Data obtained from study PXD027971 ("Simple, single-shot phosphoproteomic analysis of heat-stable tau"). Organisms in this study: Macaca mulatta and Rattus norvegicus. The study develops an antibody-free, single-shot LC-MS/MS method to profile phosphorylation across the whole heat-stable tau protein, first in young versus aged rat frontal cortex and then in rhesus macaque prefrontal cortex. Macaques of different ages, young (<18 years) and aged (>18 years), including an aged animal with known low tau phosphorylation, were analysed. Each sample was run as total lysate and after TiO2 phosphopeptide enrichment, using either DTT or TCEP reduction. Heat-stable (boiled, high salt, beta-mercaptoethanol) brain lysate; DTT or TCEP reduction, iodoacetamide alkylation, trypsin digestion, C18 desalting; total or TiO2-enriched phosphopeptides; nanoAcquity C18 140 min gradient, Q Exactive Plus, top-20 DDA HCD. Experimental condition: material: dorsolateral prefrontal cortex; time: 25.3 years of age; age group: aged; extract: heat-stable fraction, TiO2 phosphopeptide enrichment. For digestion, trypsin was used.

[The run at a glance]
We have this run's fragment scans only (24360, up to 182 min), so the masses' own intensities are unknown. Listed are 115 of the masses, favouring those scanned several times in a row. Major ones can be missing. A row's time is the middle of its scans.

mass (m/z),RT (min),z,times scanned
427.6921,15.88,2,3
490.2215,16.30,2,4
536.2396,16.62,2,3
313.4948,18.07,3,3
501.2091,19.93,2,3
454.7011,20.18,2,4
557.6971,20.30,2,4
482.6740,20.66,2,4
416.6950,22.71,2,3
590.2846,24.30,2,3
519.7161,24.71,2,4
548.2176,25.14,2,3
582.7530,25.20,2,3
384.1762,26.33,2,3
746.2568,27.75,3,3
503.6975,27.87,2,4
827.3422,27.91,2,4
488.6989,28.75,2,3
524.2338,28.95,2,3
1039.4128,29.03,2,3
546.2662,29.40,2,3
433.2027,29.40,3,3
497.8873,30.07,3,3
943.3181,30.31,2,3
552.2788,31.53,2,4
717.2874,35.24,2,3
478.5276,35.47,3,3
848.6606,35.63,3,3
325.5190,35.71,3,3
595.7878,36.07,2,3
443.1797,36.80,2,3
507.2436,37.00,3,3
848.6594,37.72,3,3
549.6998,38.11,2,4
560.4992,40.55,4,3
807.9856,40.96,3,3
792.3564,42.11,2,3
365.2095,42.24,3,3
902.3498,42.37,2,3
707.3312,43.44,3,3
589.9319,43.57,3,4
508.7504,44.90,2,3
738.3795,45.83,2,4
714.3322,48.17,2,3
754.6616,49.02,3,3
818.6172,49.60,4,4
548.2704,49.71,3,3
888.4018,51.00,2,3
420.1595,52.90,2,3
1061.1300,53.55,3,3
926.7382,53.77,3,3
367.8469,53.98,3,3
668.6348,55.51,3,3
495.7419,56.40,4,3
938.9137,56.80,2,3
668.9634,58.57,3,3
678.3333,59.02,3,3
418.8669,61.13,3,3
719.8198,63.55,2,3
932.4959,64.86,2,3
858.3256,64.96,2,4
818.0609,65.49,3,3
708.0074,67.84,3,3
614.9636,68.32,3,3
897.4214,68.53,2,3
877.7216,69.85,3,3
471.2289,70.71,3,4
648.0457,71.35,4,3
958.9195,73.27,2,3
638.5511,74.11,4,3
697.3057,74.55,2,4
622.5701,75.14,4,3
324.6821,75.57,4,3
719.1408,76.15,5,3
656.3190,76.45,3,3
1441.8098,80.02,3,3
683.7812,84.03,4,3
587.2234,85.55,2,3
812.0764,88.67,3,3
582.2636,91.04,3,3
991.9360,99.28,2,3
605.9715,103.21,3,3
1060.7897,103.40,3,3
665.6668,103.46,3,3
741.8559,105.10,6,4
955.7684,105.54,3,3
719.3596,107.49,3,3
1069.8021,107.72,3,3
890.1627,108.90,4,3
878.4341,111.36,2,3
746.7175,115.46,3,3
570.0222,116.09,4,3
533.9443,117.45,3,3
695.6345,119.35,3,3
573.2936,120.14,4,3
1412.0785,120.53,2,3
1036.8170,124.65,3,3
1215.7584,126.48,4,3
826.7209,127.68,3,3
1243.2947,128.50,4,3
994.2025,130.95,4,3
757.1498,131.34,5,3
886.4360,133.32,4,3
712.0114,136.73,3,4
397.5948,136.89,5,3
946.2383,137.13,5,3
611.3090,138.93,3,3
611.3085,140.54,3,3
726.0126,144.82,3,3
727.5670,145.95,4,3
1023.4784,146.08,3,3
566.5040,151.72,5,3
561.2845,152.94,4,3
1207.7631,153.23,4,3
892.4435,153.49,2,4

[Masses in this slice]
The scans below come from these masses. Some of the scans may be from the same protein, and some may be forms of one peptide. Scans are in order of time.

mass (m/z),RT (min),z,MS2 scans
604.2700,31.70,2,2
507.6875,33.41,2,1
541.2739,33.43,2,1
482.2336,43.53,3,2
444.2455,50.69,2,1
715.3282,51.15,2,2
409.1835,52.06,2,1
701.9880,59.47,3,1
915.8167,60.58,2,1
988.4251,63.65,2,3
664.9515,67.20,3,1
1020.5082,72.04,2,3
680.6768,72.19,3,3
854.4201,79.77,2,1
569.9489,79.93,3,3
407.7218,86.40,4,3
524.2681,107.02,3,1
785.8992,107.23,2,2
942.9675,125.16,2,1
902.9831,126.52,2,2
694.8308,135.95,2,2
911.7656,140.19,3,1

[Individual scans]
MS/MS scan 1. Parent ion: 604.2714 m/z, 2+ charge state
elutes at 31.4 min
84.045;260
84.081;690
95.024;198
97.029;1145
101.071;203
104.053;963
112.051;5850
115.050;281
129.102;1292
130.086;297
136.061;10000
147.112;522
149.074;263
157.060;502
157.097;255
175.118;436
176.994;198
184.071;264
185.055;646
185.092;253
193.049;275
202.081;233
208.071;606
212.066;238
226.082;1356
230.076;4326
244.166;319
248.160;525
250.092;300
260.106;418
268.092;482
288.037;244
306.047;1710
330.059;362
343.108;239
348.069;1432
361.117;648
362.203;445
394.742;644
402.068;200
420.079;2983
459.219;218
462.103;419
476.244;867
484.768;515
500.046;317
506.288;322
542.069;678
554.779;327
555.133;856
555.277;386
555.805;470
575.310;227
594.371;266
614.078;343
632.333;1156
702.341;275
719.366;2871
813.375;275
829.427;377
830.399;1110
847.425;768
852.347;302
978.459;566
Best candidate: NN[+0.9840]MQSGVNNTK
P(correct): 65%
Competing matches: N[+0.9840]NMQSGVNNTK (prob. 30%)
These differ only in where the modification sits.
Peak annotations for the first candidate: {"imm Q-NH3": 84.045, "imm K-NH3": 84.081, "imm Q": 101.071, "imm M": 104.053, "y1-H2O+": 129.102, "y1-NH3+": 130.086, "y1+": 147.112, "a2+": 202.081, "b2-H2O+": 212.066, "b2+": 230.076, "y2+": 248.160, "b3-H2O+": 343.108, "b3+": 361.117, "y3+": 362.203, "y4-NH3+": 459.219, "y4+": 476.244, "y5+": 575.310, "y6+": 632.333, "y7-NH3+": 702.341, "y7+": 719.366, "y8-NH3+": 830.399, "y8+": 847.425, "y9+": 978.459}

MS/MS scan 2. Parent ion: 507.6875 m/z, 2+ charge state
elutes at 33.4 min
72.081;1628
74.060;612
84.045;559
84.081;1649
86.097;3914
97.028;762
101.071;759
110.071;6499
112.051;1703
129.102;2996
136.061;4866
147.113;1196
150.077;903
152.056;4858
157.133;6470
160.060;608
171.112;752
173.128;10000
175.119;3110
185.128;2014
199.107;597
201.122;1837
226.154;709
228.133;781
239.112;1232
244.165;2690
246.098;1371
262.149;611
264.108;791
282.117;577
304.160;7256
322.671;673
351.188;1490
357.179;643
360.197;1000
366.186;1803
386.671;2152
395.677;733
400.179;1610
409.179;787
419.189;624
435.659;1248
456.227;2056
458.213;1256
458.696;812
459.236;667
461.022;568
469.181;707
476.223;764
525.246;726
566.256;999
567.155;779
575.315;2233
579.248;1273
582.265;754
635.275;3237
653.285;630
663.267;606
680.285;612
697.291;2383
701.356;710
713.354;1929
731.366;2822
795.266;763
Best candidate: GSHS[+79.9663]FDER
P(correct): 98%
Peak annotations: {"imm E-H2O": 84.045, "imm H": 110.071, "y1+": 175.119, "b3-H2O+": 264.108, "b3+": 282.117, "y2+": 304.160, "y6-H3PO4++": 386.671, "y3+": 419.189, "y6++": 435.659, "precursor-H3PO4++": 458.696, "y4+": 566.256, "internal HS[+79.9663]FD": 567.155, "y5-H3PO4+": 635.275}

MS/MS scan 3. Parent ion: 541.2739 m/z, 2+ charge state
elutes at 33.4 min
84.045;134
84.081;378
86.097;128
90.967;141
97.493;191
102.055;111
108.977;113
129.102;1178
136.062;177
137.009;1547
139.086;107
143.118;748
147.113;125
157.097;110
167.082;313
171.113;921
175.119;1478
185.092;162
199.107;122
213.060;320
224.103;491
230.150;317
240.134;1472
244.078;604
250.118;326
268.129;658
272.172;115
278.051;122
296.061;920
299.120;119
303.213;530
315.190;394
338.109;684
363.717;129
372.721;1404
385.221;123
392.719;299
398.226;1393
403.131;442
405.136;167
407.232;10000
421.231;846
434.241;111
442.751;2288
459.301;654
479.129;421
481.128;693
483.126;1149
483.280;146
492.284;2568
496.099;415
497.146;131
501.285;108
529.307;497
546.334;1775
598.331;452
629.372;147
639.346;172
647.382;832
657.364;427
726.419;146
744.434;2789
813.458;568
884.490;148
Best candidate: VAS[+79.9663]PTSGVKR
P(correct): 99%
Peak annotations: {"imm K-NH3": 84.081, "internal GV-CO": 129.102, "a2+": 143.118, "internal GV": 157.097, "b2+": 171.113, "y1+": 175.119, "internal PT": 199.107, "b3-H3PO4+": 240.134, "y2+": 303.213, "y6-H2O++": 315.190, "b3+": 338.109, "y7-H2O++": 363.717, "y7++": 372.721, "y8-H3PO4++": 407.232, "y9-H3PO4++": 442.751, "y4+": 459.301, "precursor-H3PO4++": 492.284, "y5-NH3+": 529.307, "y5+": 546.334, "y6-H2O+": 629.372, "y6+": 647.382, "y7-H2O+": 726.419, "y7+": 744.434, "y8-H3PO4+": 813.458, "y9-H3PO4+": 884.490}

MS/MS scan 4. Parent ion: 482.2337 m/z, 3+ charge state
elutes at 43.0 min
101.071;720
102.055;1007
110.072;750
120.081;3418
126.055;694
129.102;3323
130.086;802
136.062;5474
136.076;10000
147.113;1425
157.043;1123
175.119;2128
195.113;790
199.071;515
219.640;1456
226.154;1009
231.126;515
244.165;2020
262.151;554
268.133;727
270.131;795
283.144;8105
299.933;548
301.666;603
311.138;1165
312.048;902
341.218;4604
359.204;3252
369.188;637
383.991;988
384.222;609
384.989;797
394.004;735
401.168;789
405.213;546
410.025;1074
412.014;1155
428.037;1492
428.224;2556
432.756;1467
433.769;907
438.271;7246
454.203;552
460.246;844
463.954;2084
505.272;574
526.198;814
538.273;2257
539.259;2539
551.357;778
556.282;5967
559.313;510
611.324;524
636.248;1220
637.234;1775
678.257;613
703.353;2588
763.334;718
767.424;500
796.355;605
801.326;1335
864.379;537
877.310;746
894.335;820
Best candidate: KGNS[+79.9663]PNSELPPPK
P(correct): 98%
Peak annotations: {"imm E": 102.055, "y1-H2O+": 129.102, "y1-NH3+": 130.086, "y1+": 147.113, "y4++": 219.640, "y2-H2O+": 226.154, "y2+": 244.165, "b3-NH3+": 283.144, "y3+": 341.218, "b4-H3PO4+": 369.188, "y7++": 384.222, "y4+": 438.271, "y5+": 551.357, "b6+": 678.257, "y7+": 767.424, "b8-H3PO4+": 796.355, "b8-NH3+": 877.310, "b8+": 894.335}

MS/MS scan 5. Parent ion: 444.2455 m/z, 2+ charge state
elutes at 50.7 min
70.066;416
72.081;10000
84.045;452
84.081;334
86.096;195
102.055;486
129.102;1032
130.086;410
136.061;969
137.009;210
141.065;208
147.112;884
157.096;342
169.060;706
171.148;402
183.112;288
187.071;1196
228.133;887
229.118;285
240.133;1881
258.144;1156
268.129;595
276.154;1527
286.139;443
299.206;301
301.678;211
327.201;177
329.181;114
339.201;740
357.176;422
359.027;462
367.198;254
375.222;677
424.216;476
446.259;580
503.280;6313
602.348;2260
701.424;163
Best candidate: EGVVGAVEK
P(correct): 99%
Peak annotations: {"imm V": 72.081, "imm E-H2O": 84.045, "imm K-NH3": 84.081, "a1+": 102.055, "y1-H2O+": 129.102, "y1-NH3+": 130.086, "y1+": 147.112, "internal GV": 157.096, "b2-H2O+": 169.060, "b2+": 187.071, "internal VGA": 228.133, "internal VE": 229.118, "a3+": 258.144, "b3-H2O+": 268.129, "y2+": 276.154, "b3+": 286.139, "y6++": 301.678, "internal VVGA": 327.201, "internal GAVE": 357.176, "b4-H2O+": 367.198, "y3+": 375.222, "b5-H2O+": 424.216, "y4+": 446.259, "y5+": 503.280, "y6+": 602.348}

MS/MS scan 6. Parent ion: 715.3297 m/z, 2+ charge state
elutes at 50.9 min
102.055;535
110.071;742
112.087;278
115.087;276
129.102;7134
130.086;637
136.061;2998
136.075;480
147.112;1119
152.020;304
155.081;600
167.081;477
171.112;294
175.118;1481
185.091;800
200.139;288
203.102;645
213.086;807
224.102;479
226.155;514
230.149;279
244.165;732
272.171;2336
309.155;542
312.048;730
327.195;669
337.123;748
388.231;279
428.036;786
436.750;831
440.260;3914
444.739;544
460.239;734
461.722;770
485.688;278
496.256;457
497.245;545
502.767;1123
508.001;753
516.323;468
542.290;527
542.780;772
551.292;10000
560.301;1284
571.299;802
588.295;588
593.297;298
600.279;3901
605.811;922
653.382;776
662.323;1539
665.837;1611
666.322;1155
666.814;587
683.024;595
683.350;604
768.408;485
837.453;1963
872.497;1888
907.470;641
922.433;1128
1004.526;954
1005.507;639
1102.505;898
Best candidate: ETPPNGNLS[+79.9663]PAPR
P(correct): 90%
Peak annotations: {"a1+": 102.055, "imm R-NH3": 112.087, "y1+": 175.118, "a2+": 203.102, "b2-H2O+": 213.086, "y2+": 272.171, "internal PPN": 309.155, "y4+": 440.260, "y10-H3PO4++": 502.767, "y11-H3PO4++": 551.292, "y11++": 600.279, "y9-H3PO4+": 907.470, "y10-H3PO4+": 1004.526, "y10+": 1102.505}

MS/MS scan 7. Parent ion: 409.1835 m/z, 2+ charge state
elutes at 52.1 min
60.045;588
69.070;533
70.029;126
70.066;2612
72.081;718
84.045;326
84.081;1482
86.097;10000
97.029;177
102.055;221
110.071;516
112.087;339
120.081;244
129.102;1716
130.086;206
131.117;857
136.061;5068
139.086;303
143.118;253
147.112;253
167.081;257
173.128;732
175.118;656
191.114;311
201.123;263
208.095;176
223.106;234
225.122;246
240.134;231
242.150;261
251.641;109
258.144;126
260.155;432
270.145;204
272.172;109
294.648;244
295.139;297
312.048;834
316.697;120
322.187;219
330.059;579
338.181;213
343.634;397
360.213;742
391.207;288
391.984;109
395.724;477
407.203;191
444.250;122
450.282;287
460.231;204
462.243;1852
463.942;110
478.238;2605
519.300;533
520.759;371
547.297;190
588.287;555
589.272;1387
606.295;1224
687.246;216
Best candidate: no reliable match

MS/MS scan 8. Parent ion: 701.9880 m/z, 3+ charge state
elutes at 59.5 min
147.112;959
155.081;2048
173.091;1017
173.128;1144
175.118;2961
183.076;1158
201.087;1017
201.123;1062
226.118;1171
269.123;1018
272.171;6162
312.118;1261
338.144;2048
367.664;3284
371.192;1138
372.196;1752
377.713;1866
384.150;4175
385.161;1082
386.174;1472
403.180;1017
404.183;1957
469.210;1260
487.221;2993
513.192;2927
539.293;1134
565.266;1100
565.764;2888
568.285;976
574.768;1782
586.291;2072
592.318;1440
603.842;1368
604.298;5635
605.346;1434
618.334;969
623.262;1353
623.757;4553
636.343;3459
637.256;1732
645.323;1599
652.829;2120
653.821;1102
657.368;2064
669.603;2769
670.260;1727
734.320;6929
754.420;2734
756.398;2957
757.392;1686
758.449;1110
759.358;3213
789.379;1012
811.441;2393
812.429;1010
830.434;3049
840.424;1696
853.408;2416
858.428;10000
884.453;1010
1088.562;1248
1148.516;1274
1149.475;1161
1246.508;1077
Best candidate: KSSEGGVGGVPGGGDEPPTS[+79.9663]PR
P(correct): 80%
Competing matches: KSSEGGVGGVPGGGDEPPT[+79.9663]SPR (prob. 5%)
These differ only in where the modification sits.
Peak annotations for the first candidate: {"y1+": 175.118, "internal PGGG": 269.123, "y2+": 272.171, "y6++": 367.664, "internal PGGGD": 384.150, "internal PGGGDE": 513.192, "y5-H3PO4+": 539.293, "y12-H3PO4++": 574.768, "y12++": 623.757, "y6-H3PO4+": 636.343, "b7+": 645.323, "y6+": 734.320, "b9+": 759.358, "a10+": 830.434, "b10-H2O+": 840.424, "b10+": 858.428, "y12+": 1246.508}

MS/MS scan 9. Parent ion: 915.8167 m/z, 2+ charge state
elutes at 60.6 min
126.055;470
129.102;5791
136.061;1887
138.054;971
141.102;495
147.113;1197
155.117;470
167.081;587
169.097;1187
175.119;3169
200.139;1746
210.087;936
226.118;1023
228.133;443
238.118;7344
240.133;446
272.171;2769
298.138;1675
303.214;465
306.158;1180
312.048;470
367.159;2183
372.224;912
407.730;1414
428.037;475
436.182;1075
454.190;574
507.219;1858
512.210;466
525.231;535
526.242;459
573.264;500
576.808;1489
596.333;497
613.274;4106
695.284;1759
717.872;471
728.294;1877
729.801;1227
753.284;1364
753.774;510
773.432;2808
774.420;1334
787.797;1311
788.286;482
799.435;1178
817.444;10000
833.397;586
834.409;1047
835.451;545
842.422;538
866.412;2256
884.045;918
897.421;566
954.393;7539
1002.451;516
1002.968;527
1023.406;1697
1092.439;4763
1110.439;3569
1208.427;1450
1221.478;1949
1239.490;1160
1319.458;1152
Best candidate: ASS[+79.9663]PAESS[+79.9663]PEDSGYMR
P(correct): 90%
Competing matches: AS[+79.9663]SPAESS[+79.9663]PEDSGYMR (prob. 5%)
These differ only in where the modification sits.
Peak annotations for the first candidate: {"y1+": 175.119, "internal PAE": 298.138, "y2+": 306.158, "y9-H3PO4++": 512.210, "b6-H3PO4+": 525.231, "y4+": 526.242, "y5+": 613.274, "y6+": 728.294, "y13++": 753.284, "y14-H3PO4++": 787.797, "y8+": 954.393, "y9-H3PO4+": 1023.406, "y10-H3PO4+": 1110.439, "y10+": 1208.427, "y11-H3PO4+": 1239.490, "y11-H2O+": 1319.458}

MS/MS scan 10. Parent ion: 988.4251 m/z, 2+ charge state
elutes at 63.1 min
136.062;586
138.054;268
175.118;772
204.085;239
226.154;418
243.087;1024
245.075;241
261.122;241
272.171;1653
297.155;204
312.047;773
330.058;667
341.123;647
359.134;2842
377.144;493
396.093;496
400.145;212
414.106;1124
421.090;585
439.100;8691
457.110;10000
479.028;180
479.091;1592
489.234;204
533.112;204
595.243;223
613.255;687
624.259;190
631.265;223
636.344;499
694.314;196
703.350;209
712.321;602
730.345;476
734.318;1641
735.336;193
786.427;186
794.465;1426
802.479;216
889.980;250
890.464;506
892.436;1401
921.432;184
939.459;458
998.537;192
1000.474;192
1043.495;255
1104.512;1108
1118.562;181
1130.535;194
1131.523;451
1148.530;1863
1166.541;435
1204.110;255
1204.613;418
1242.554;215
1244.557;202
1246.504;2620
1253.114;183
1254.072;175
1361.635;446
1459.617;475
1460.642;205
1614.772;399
Best candidate: SSEGGVGGVPGGGDEPPTS[+79.9663]PR
P(correct): 85%
Peak annotations: {"y1+": 175.118, "y2+": 272.171, "b5-H2O+": 400.145, "b8-H2O+": 613.255, "b8+": 631.265, "y6-H3PO4+": 636.344, "b9-H2O+": 712.321, "y6+": 734.318, "y12-H3PO4+": 1148.530, "y12+": 1246.504, "y15-H3PO4+": 1361.635, "y15+": 1459.617}

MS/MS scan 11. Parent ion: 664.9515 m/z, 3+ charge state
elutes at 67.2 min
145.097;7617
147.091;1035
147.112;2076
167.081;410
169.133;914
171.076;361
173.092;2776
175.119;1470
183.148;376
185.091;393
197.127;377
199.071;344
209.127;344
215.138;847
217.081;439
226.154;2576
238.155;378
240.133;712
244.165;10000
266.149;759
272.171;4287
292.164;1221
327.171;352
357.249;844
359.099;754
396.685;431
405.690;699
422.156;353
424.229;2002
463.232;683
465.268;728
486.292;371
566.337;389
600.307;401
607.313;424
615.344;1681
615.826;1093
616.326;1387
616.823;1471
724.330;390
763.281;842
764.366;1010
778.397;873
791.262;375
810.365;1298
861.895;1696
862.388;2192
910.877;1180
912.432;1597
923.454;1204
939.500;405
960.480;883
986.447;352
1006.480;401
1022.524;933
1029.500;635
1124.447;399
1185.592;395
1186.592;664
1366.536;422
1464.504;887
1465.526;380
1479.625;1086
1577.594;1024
Best candidate: TASETRSEGS[+79.9663]EYEEIPK
P(correct): 95%
Peak annotations: {"a2+": 145.097, "y1+": 147.112, "b2+": 173.092, "internal SE-H2O": 199.071, "internal SE": 217.081, "y2-H2O+": 226.154, "y2+": 244.165, "y3+": 357.249, "internal EYE": 422.156, "y4+": 486.292, "y6+": 778.397, "y15-H3PO4++": 861.895, "b8+": 862.388, "y15++": 910.877}

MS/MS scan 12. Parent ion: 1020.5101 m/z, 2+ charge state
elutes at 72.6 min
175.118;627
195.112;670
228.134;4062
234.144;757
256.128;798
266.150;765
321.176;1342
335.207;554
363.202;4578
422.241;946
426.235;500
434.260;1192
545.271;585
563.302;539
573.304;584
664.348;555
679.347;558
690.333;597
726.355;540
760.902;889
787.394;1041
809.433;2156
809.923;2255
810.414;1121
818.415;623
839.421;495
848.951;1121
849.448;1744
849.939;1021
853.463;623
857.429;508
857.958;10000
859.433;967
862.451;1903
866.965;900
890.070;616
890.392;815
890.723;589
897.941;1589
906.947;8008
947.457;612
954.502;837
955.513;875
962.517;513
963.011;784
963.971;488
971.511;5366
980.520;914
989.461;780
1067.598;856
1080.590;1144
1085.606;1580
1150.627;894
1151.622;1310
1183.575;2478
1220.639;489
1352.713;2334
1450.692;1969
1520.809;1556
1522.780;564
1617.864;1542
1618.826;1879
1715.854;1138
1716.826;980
Best candidate: LNPPPAPPARS[+79.9663]PTTELSSK
P(correct): 99%
Peak annotations: {"internal PP": 195.112, "b2+": 228.134, "y2+": 234.144, "internal PPA": 266.150, "y3+": 321.176, "internal PPPA": 363.202, "b4+": 422.241, "y4+": 434.260, "y5+": 563.302, "b6-NH3+": 573.304, "y6+": 664.348, "y15-H3PO4++": 760.902, "y16-H3PO4++": 809.433, "y17-H3PO4++": 857.958, "y8+": 862.451, "y17-H2O++": 897.941, "y17++": 906.947, "b18++": 947.457, "y18++": 963.971, "b11-H3PO4+": 1080.590, "y13-H3PO4+": 1352.713, "y13+": 1450.692, "y15-H3PO4+": 1520.809, "y16-H3PO4+": 1617.864}

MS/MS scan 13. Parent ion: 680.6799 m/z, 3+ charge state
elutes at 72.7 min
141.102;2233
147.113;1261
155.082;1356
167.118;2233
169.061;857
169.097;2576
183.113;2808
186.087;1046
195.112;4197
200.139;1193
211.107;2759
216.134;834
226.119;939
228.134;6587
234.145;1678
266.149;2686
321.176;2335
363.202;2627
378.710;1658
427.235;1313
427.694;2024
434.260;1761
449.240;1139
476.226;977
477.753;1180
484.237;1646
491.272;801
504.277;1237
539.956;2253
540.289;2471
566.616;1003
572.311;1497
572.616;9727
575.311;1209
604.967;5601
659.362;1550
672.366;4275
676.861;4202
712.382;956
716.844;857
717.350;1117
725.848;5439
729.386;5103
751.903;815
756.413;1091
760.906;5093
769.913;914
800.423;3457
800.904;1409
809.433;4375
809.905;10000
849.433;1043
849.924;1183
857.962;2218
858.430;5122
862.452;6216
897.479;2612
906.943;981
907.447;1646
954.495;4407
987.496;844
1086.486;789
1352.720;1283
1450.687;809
The same neutral mass as scan 12, in a different charge state and at about the same time. Shared peaks include that scan's b2+, y2+, y3+, y4+, y8+, y13+ and y17++.
Best candidate: LNPPPAPPARS[+79.9663]PTTELSSK
P(correct): 95%
Peak annotations: {"internal PA-CO": 141.102, "y1+": 147.113, "internal PP-CO": 167.118, "internal PA": 169.097, "internal PP": 195.112, "a2+": 200.139, "b2-NH3+": 211.107, "y2-H2O+": 216.134, "b2+": 228.134, "y2+": 234.145, "internal PPA": 266.149, "y3+": 321.176, "internal PPPA": 363.202, "y4+": 434.260, "b6-H2O+": 572.311, "y16+++": 572.616, "y17+++": 604.967, "y13-H3PO4++": 676.861, "y14-H3PO4++": 712.382, "y13-H2O++": 716.844, "y13-H2O++ 13C": 717.350, "y13++": 725.848, "y15-H3PO4++": 760.906, "y16-H3PO4++": 809.433, "y15++": 809.905, "y17-H3PO4++": 857.962, "y16++": 858.430, "y8+": 862.452, "y17++": 906.943, "y17++ 13C": 907.447, "y13-H3PO4+": 1352.720, "y13+": 1450.687}

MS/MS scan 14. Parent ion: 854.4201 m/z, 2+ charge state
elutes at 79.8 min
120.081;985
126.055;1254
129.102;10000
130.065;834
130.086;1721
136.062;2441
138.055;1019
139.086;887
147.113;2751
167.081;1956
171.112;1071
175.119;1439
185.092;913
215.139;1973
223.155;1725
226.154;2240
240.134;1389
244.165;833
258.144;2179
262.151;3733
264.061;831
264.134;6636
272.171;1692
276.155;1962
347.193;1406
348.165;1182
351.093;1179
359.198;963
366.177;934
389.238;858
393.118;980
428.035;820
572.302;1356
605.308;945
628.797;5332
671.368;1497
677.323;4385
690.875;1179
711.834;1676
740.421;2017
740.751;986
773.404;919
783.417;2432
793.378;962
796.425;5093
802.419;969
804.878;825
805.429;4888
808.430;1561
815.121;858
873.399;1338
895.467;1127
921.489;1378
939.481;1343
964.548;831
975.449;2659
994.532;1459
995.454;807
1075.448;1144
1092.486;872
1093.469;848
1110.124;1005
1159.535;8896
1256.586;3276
Best candidate: TKENVVHSVT[+79.9663]SVAEK
P(correct): 85%
Competing matches: TKENVVHSVTS[+79.9663]VAEK (prob. 5%); TKENVVHS[+79.9663]VTSVAEK (prob. 5%)
These differ only in where the modification sits.
Peak annotations for the first candidate: {"y1-H2O+": 129.102, "y1-NH3+": 130.086, "y1+": 147.113, "y2-H2O+": 258.144, "y2+": 276.155, "y3+": 347.193, "b5+": 572.302, "b6+": 671.368, "precursor-H3PO4++": 805.429, "b7+": 808.430, "b8+": 895.467, "y9-H3PO4+": 939.481, "b9+": 994.532}

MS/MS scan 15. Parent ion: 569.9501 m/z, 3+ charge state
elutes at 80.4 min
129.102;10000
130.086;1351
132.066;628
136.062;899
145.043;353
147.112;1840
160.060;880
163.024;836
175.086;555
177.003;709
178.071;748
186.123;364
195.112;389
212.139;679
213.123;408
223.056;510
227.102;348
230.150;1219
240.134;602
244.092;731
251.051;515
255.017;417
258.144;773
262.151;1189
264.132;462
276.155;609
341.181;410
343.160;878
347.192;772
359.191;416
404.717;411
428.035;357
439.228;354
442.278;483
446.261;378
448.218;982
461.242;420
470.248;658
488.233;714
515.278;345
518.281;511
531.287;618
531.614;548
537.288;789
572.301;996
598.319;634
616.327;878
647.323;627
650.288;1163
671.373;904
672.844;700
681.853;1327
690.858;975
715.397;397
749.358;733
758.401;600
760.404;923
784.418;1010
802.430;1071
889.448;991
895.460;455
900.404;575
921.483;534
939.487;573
The same neutral mass as scan 14, at another charge. Recurring here: that scan's b5+, b6+, b8+, y1+, y2+ and y3+.
Best candidate: TKENVVHSVT[+79.9663]SVAEK
P(correct): 65%
Competing matches: TKENVVHSVTS[+79.9663]VAEK (prob. 30%); TKENVVHS[+79.9663]VTSVAEK (prob. 5%)
These differ only in where the modification sits.
Peak annotations for the first candidate: {"y1-H2O+": 129.102, "y1-NH3+": 130.086, "y1+": 147.112, "b2-H2O+": 212.139, "b2-NH3+": 213.123, "b2+": 230.150, "y2-H2O+": 258.144, "y2+": 276.155, "b3-H2O+": 341.181, "internal ENV": 343.160, "y3+": 347.192, "b3+": 359.191, "b7++": 404.717, "b8-H2O++": 439.228, "y4+": 446.261, "y9-H3PO4++": 470.248, "y5-H2O+": 515.278, "precursor-H3PO4+++": 537.288, "b5+": 572.301, "y6-H3PO4+": 616.327, "b6+": 671.373, "y13-H3PO4++": 690.858, "y7-H3PO4+": 715.397, "y8-H3PO4+": 802.430, "b8+": 895.460, "y8+": 900.404, "y9-H3PO4+": 939.487}

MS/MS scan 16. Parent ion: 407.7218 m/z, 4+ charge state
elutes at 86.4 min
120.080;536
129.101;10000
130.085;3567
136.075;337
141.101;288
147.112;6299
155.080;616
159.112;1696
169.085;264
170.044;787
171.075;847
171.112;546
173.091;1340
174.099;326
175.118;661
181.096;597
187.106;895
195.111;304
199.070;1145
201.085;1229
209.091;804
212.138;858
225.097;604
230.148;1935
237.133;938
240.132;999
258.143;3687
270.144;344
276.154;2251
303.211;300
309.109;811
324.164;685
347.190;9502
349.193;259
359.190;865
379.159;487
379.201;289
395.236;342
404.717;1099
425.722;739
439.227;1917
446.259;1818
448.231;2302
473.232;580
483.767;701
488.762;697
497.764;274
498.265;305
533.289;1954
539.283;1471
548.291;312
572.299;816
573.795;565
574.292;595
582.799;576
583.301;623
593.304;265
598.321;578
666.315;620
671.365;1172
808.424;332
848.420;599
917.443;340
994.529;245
Compared with scan 14, this peptide measures about 79.97 Da lighter. Recurring here: that scan's b5+, b6+, b7+, b9+, y1+, y2+ and y3+.
Best candidate: TKENVVHSVTSVAEK
P(correct): 99%
Peak annotations: {"y1-H2O+": 129.101, "y1-NH3+": 130.085, "y1+": 147.112, "internal SV-CO": 159.112, "internal VA": 171.112, "internal AE-CO": 173.091, "y3++": 174.099, "internal SV": 187.106, "internal AE": 201.085, "b2-H2O+": 212.138, "internal HS": 225.097, "b2+": 230.148, "internal VH": 237.133, "y2-H2O+": 258.143, "b7+++": 270.144, "y2+": 276.154, "internal VHS": 324.164, "y3+": 347.190, "b3+": 359.190, "b7++": 404.717, "b8-H2O++": 439.227, "y4+": 446.259, "b8++": 448.231, "b4+": 473.232, "b9-H2O++": 488.762, "b9++": 497.764, "b9++ 13C": 498.265, "y5+": 533.289, "b10-H2O++": 539.283, "b10++": 548.291, "b5+": 572.299, "b11-H2O++": 582.799, "b11-H2O++ 13C": 583.301, "b6+": 671.365, "b7+": 808.424, "b9+": 994.529}

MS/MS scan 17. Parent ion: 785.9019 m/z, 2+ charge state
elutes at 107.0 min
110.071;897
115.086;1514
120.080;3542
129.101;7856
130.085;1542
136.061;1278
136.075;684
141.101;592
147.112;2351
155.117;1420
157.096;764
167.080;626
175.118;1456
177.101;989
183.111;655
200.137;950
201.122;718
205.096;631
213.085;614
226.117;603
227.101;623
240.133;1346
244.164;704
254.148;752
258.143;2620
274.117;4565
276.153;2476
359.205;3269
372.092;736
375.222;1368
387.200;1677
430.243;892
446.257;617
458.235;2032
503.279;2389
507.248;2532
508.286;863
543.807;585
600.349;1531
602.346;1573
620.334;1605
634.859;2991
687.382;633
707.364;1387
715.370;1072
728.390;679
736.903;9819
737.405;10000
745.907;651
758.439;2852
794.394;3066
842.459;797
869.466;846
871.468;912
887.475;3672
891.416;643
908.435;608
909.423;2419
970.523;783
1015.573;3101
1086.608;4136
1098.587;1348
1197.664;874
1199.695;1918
Against scan 5, the neutral mass is about 683.31 Da heavier. The peaks in common include that scan's y1+, y2+, y3+, y4+, y5+ and y6+.
Best candidate: GFS[+79.9663]IAKEGVVGAVEK
P(correct): 99%
Peak annotations: {"imm F": 120.080, "y1-H2O+": 129.101, "y1-NH3+": 130.085, "y1+": 147.112, "internal GV": 157.096, "a2+": 177.101, "internal AK": 200.137, "b2+": 205.096, "y2-H2O+": 258.143, "b3-H3PO4+": 274.117, "y2+": 276.153, "b3+": 372.092, "y3+": 375.222, "b4-H3PO4+": 387.200, "y4+": 446.257, "b5-H3PO4+": 458.235, "y5+": 503.279, "y10++": 508.286, "y11++": 543.807, "y12++": 600.349, "y6+": 602.346, "y13-H3PO4++": 634.859, "b7-H3PO4+": 715.370, "precursor-H3PO4++": 736.903, "precursor-H3PO4++ 13C": 737.405, "y8+": 758.439, "y9-H2O+": 869.466, "b9-H3PO4+": 871.468, "y9+": 887.475, "b10-H3PO4+": 970.523, "y10+": 1015.573, "y11+": 1086.608, "b12-H3PO4+": 1098.587, "b13-H3PO4+": 1197.664, "y12+": 1199.695}

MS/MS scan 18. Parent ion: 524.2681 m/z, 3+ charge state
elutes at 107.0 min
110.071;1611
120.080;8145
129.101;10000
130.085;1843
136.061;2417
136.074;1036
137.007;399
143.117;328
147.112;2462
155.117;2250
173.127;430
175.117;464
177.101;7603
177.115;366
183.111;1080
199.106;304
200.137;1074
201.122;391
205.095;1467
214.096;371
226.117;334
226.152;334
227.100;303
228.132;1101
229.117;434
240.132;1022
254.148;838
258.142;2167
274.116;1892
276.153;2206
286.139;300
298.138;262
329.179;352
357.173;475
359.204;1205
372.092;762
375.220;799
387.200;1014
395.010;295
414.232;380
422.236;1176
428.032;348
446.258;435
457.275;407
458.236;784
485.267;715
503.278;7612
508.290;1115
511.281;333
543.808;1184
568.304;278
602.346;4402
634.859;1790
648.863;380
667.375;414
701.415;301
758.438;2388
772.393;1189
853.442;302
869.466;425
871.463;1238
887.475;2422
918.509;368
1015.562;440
Same neutral mass as scan 17, at another charge and at about the same time. The peaks in common include scan 17's y4+, y5+, y6+, y8+, y9+, y10+, y10++ and y11++.
Best candidate: GFS[+79.9663]IAKEGVVGAVEK
P(correct): 99%
Peak annotations: {"imm F": 120.080, "y1-H2O+": 129.101, "y1-NH3+": 130.085, "y1+": 147.112, "a2+": 177.101, "internal AK": 200.137, "internal VE-CO": 201.122, "b2+": 205.095, "internal VGA": 228.132, "internal VE": 229.117, "y2-H2O+": 258.142, "b3-H3PO4+": 274.116, "y2+": 276.153, "internal EGV": 286.139, "internal AKE": 329.179, "internal GAVE": 357.173, "b3+": 372.092, "y3+": 375.220, "b4-H3PO4+": 387.200, "internal KEGV": 414.232, "y4+": 446.258, "b5-H3PO4+": 458.236, "y5-H2O+": 485.267, "y5+": 503.278, "y10++": 508.290, "y11++": 543.808, "y6+": 602.346, "y13-H3PO4++": 634.859, "y7+": 701.415, "y8+": 758.438, "b8-H3PO4+": 772.393, "y9-H2O+": 869.466, "b9-H3PO4+": 871.463, "y9+": 887.475, "y10+": 1015.562}

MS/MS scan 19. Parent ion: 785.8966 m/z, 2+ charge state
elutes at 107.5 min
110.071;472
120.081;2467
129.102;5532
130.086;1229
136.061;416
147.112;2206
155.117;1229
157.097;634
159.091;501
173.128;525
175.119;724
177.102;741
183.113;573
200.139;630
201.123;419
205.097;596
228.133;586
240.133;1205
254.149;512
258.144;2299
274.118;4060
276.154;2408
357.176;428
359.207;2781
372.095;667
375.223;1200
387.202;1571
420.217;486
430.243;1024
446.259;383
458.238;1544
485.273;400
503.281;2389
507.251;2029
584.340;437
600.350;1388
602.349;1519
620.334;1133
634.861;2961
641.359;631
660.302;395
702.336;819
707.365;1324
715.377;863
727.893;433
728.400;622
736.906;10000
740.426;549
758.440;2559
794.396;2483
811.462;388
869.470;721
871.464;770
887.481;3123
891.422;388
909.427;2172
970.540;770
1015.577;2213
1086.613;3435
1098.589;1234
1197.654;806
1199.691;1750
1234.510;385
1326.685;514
Same neutral mass as scan 18, in a different charge state and at about the same time. Recurring here: that scan's y2+, y3+, y4+, y5+, y6+, y8+, y9+ and y10+.
Best candidate: GFS[+79.9663]IAKEGVVGAVEK
P(correct): 99%
Peak annotations: {"imm F": 120.081, "y1-H2O+": 129.102, "y1-NH3+": 130.086, "y1+": 147.112, "internal GV": 157.097, "a2+": 177.102, "internal AK": 200.139, "b2+": 205.097, "internal VGA": 228.133, "y2-H2O+": 258.144, "b3-H3PO4+": 274.118, "y2+": 276.154, "internal GAVE": 357.176, "b3+": 372.095, "y3+": 375.223, "b4-H3PO4+": 387.202, "y4+": 446.259, "b5-H3PO4+": 458.238, "y5-H2O+": 485.273, "y5+": 503.281, "y6-H2O+": 584.340, "y12++": 600.350, "y6+": 602.349, "y13-H3PO4++": 634.861, "b7-H3PO4+": 715.377, "precursor-H3PO4++": 736.906, "y8-H2O+": 740.426, "y8+": 758.440, "y9-H2O+": 869.470, "b9-H3PO4+": 871.464, "y9+": 887.481, "b10-H3PO4+": 970.540, "y10+": 1015.577, "y11+": 1086.613, "b12-H3PO4+": 1098.589, "b13-H3PO4+": 1197.654, "y12+": 1199.691}

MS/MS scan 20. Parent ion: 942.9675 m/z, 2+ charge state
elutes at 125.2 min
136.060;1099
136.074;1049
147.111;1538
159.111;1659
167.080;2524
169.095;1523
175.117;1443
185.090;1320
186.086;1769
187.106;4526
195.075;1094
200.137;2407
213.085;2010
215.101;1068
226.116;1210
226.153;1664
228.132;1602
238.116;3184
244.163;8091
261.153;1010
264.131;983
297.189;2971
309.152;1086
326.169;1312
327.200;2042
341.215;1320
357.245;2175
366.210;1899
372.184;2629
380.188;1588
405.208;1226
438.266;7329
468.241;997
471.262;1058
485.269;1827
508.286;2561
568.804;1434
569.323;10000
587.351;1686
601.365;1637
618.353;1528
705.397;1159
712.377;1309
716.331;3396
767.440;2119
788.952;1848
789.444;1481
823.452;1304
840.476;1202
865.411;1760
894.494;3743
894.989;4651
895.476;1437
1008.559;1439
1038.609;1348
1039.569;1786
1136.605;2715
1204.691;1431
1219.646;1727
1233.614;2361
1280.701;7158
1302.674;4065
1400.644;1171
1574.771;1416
Best candidate: SVGQLPS[+79.9663]PPLLPT[+79.9663]PPPK
P(correct): 99%
Peak annotations: {"y1+": 147.111, "a2+": 159.111, "b2-H2O+": 169.095, "b2+": 187.106, "b3-H2O+": 226.116, "y2-H2O+": 226.153, "y2+": 244.163, "y3+": 341.215, "b4+": 372.184, "y4+": 438.266, "b5-NH3+": 468.241, "b5+": 485.269, "y10++": 568.804, "y6-H3PO4+": 618.353, "y6+": 716.331, "y10+": 1136.605, "y12-H3PO4+": 1302.674, "y12+": 1400.644}

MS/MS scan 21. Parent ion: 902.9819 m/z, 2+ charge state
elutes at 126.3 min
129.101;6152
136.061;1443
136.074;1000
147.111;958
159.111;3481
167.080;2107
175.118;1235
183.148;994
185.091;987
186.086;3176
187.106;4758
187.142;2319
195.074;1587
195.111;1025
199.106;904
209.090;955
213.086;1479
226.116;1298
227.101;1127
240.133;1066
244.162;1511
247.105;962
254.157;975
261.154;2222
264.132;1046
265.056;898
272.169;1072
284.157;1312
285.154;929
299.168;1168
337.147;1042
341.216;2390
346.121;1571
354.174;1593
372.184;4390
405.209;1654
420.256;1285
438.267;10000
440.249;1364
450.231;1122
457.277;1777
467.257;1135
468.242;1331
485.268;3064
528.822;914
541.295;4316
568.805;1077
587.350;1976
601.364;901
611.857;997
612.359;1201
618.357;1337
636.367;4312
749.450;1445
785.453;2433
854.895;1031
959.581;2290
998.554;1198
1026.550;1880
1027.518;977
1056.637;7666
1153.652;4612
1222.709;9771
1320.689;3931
Relative to scan 20, this peptide measures about 79.97 Da lighter. Recurring here: scan 20's b2+, b4+, b5+, y1+, y2+, y3+ and y4+. Shifted by that mass, divided by the ion's charge: that scan's y6+ to 636.367, y10+ to 1056.637, y10++ to 528.822, y12+ to 1320.689.
Best candidate: SVGQLPS[+79.9663]PPLLPTPPPK
P(correct): 99%
Peak annotations: {"y1-H2O+": 129.101, "y1+": 147.111, "a2+": 159.111, "internal GQ": 186.086, "b2+": 187.106, "internal PP": 195.111, "internal PT": 199.106, "b3-H2O+": 226.116, "y2+": 244.162, "internal PS[+79.9663]": 265.056, "internal VGQ": 285.154, "internal GQL": 299.168, "y3+": 341.216, "b4-H2O+": 354.174, "b4+": 372.184, "y4-H2O+": 420.256, "y4+": 438.267, "b5-H2O+": 467.257, "b5-NH3+": 468.242, "b5+": 485.268, "y10++": 528.822, "y12-H3PO4++": 611.857, "y12-H3PO4++ 13C": 612.359, "y6-H2O+": 618.357, "y6+": 636.367, "y7+": 749.450, "y9+": 959.581, "y10+": 1056.637, "y12-H3PO4+": 1222.709, "y12+": 1320.689}

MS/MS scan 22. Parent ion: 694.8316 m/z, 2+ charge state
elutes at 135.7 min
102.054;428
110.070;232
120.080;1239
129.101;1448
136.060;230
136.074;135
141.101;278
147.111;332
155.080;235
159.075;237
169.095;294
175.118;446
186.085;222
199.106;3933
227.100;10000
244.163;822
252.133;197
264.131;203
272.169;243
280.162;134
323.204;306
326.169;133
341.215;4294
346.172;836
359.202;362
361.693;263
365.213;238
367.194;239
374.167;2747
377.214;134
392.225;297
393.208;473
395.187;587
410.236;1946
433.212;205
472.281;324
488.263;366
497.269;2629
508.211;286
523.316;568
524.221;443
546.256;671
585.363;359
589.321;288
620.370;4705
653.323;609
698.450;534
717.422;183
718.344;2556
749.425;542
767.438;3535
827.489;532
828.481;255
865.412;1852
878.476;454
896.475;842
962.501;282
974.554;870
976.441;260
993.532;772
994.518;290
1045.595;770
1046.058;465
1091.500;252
Best candidate: DLS[+79.9663]PMRHLSPR
P(correct): 50%
Peak annotations: {"imm H": 110.070, "y1+": 175.118, "y2+": 272.169, "y3+": 359.202, "b4-H3PO4+": 395.187, "y4+": 472.281, "y8-H2O++": 488.263, "y8++": 497.269, "y7-H2O+": 878.476, "y7+": 896.475, "y8+": 993.532}

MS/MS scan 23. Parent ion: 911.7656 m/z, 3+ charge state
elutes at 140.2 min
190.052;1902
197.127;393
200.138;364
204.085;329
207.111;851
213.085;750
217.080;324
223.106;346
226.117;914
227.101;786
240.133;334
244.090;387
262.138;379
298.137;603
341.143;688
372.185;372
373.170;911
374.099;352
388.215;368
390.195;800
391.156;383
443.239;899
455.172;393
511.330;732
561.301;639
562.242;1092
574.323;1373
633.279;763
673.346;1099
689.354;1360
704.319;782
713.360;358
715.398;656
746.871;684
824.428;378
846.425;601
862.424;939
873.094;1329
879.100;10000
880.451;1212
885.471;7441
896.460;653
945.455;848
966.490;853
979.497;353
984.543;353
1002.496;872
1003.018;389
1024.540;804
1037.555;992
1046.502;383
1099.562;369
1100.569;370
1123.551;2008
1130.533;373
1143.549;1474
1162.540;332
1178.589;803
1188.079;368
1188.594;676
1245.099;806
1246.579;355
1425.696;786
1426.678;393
Best candidate: ASS[+79.9663]LLSRFSREEFPTLQAAGDQDK
P(correct): 25%
Competing matches: ASSLLSRFS[+79.9663]REEFPTLQAAGDQDK (prob. 25%); AS[+79.9663]SLLSRFSREEFPTLQAAGDQDK (prob. 25%); ASSLLS[+79.9663]RFSREEFPTLQAAGDQDK (prob. 15%)
These differ only in where the modification sits.
Peak annotations for the first candidate: {"internal AGD": 244.090, "y2+": 262.138, "y3-H2O+": 372.185, "y3-NH3+": 373.170, "y3+": 390.195, "y5+": 562.242, "y6+": 633.279, "b12-H3PO4++": 673.346, "y7+": 704.319, "b13-H3PO4++": 746.871, "precursor-H3PO4+++": 879.100, "y9+": 945.455, "b17-H3PO4++": 966.490, "y10+": 1046.502, "b21-H3PO4++": 1123.551, "y11+": 1143.549, "b23-H3PO4++": 1245.099}

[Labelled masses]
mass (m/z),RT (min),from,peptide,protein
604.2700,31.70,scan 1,NN[+0.9840]MQSGVNNTK (site uncertain),"NADH dehydrogenase [ubiquinone] iron-sulfur protein 4, mitochondrial (A0A8J8XAH3)"
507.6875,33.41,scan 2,GSHS[+79.9663]FDER,HIVEP2
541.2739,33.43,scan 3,VAS[+79.9663]PTSGVKR,IRS2
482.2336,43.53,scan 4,KGNS[+79.9663]PNSELPPPK,PRRC2A
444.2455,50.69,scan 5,EGVVGAVEK,Gamma-synuclein (A0A8J8XDQ0)
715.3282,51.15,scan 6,ETPPNGNLS[+79.9663]PAPR,PRRC2A
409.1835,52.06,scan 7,unknown,-
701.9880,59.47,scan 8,KSSEGGVGGVPGGGDEPPTS[+79.9663]PR (site uncertain),IRS2
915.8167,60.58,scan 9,ASS[+79.9663]PAESS[+79.9663]PEDSGYMR (site uncertain),IRS2
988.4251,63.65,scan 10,SSEGGVGGVPGGGDEPPTS[+79.9663]PR,IRS2
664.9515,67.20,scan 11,TASETRSEGS[+79.9663]EYEEIPK,PRRC2A
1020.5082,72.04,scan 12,LNPPPAPPARS[+79.9663]PTTELSSK,WIPF3
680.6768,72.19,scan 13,LNPPPAPPARS[+79.9663]PTTELSSK,WIPF3
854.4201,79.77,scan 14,TKENVVHSVT[+79.9663]SVAEK (site uncertain),Gamma-synuclein (A0A8J8XDQ0)
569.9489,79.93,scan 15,TKENVVHSVT[+79.9663]SVAEK (site uncertain),Gamma-synuclein (A0A8J8XDQ0)
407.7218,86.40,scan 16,TKENVVHSVTSVAEK,Gamma-synuclein (A0A8J8XDQ0)
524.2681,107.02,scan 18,GFS[+79.9663]IAKEGVVGAVEK,Gamma-synuclein (A0A8J8XDQ0)
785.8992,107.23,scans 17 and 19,GFS[+79.9663]IAKEGVVGAVEK,Gamma-synuclein (A0A8J8XDQ0)
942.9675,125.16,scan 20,SVGQLPS[+79.9663]PPLLPT[+79.9663]PPPK,PHACTR3
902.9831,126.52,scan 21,SVGQLPS[+79.9663]PPLLPTPPPK,PHACTR3
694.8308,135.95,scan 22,DLS[+79.9663]PMRHLSPR (uncertain),"HIVEP2, if the peptide is right"
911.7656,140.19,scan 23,ASS[+79.9663]LLSRFSREEFPTLQAAGDQDK (site uncertain),PRRC2A

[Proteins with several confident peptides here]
- Scans 3, 8, 9 and 10: 4 peptides of Insulin receptor substrate 2 (IRS2, F7DE94). These scans cover residues 726-741, 1093-1102 and 1179-1200 of its 1394 residues.
- Scans 4, 6, 11 and 23: 4 peptides of Protein PRRC2A (PRRC2A, Q5TM26). These scans cover residues 158-181, 377-389, 999-1011 and 1086-1102 of its 2160 residues.
- Scans 5, 14, 15, 16, 17, 18 and 19: 3 peptides of Gamma-synuclein (EGK_19662, A0A8J8XDQ0). These scans cover residues 7-21 and 44-58 of its 127 residues.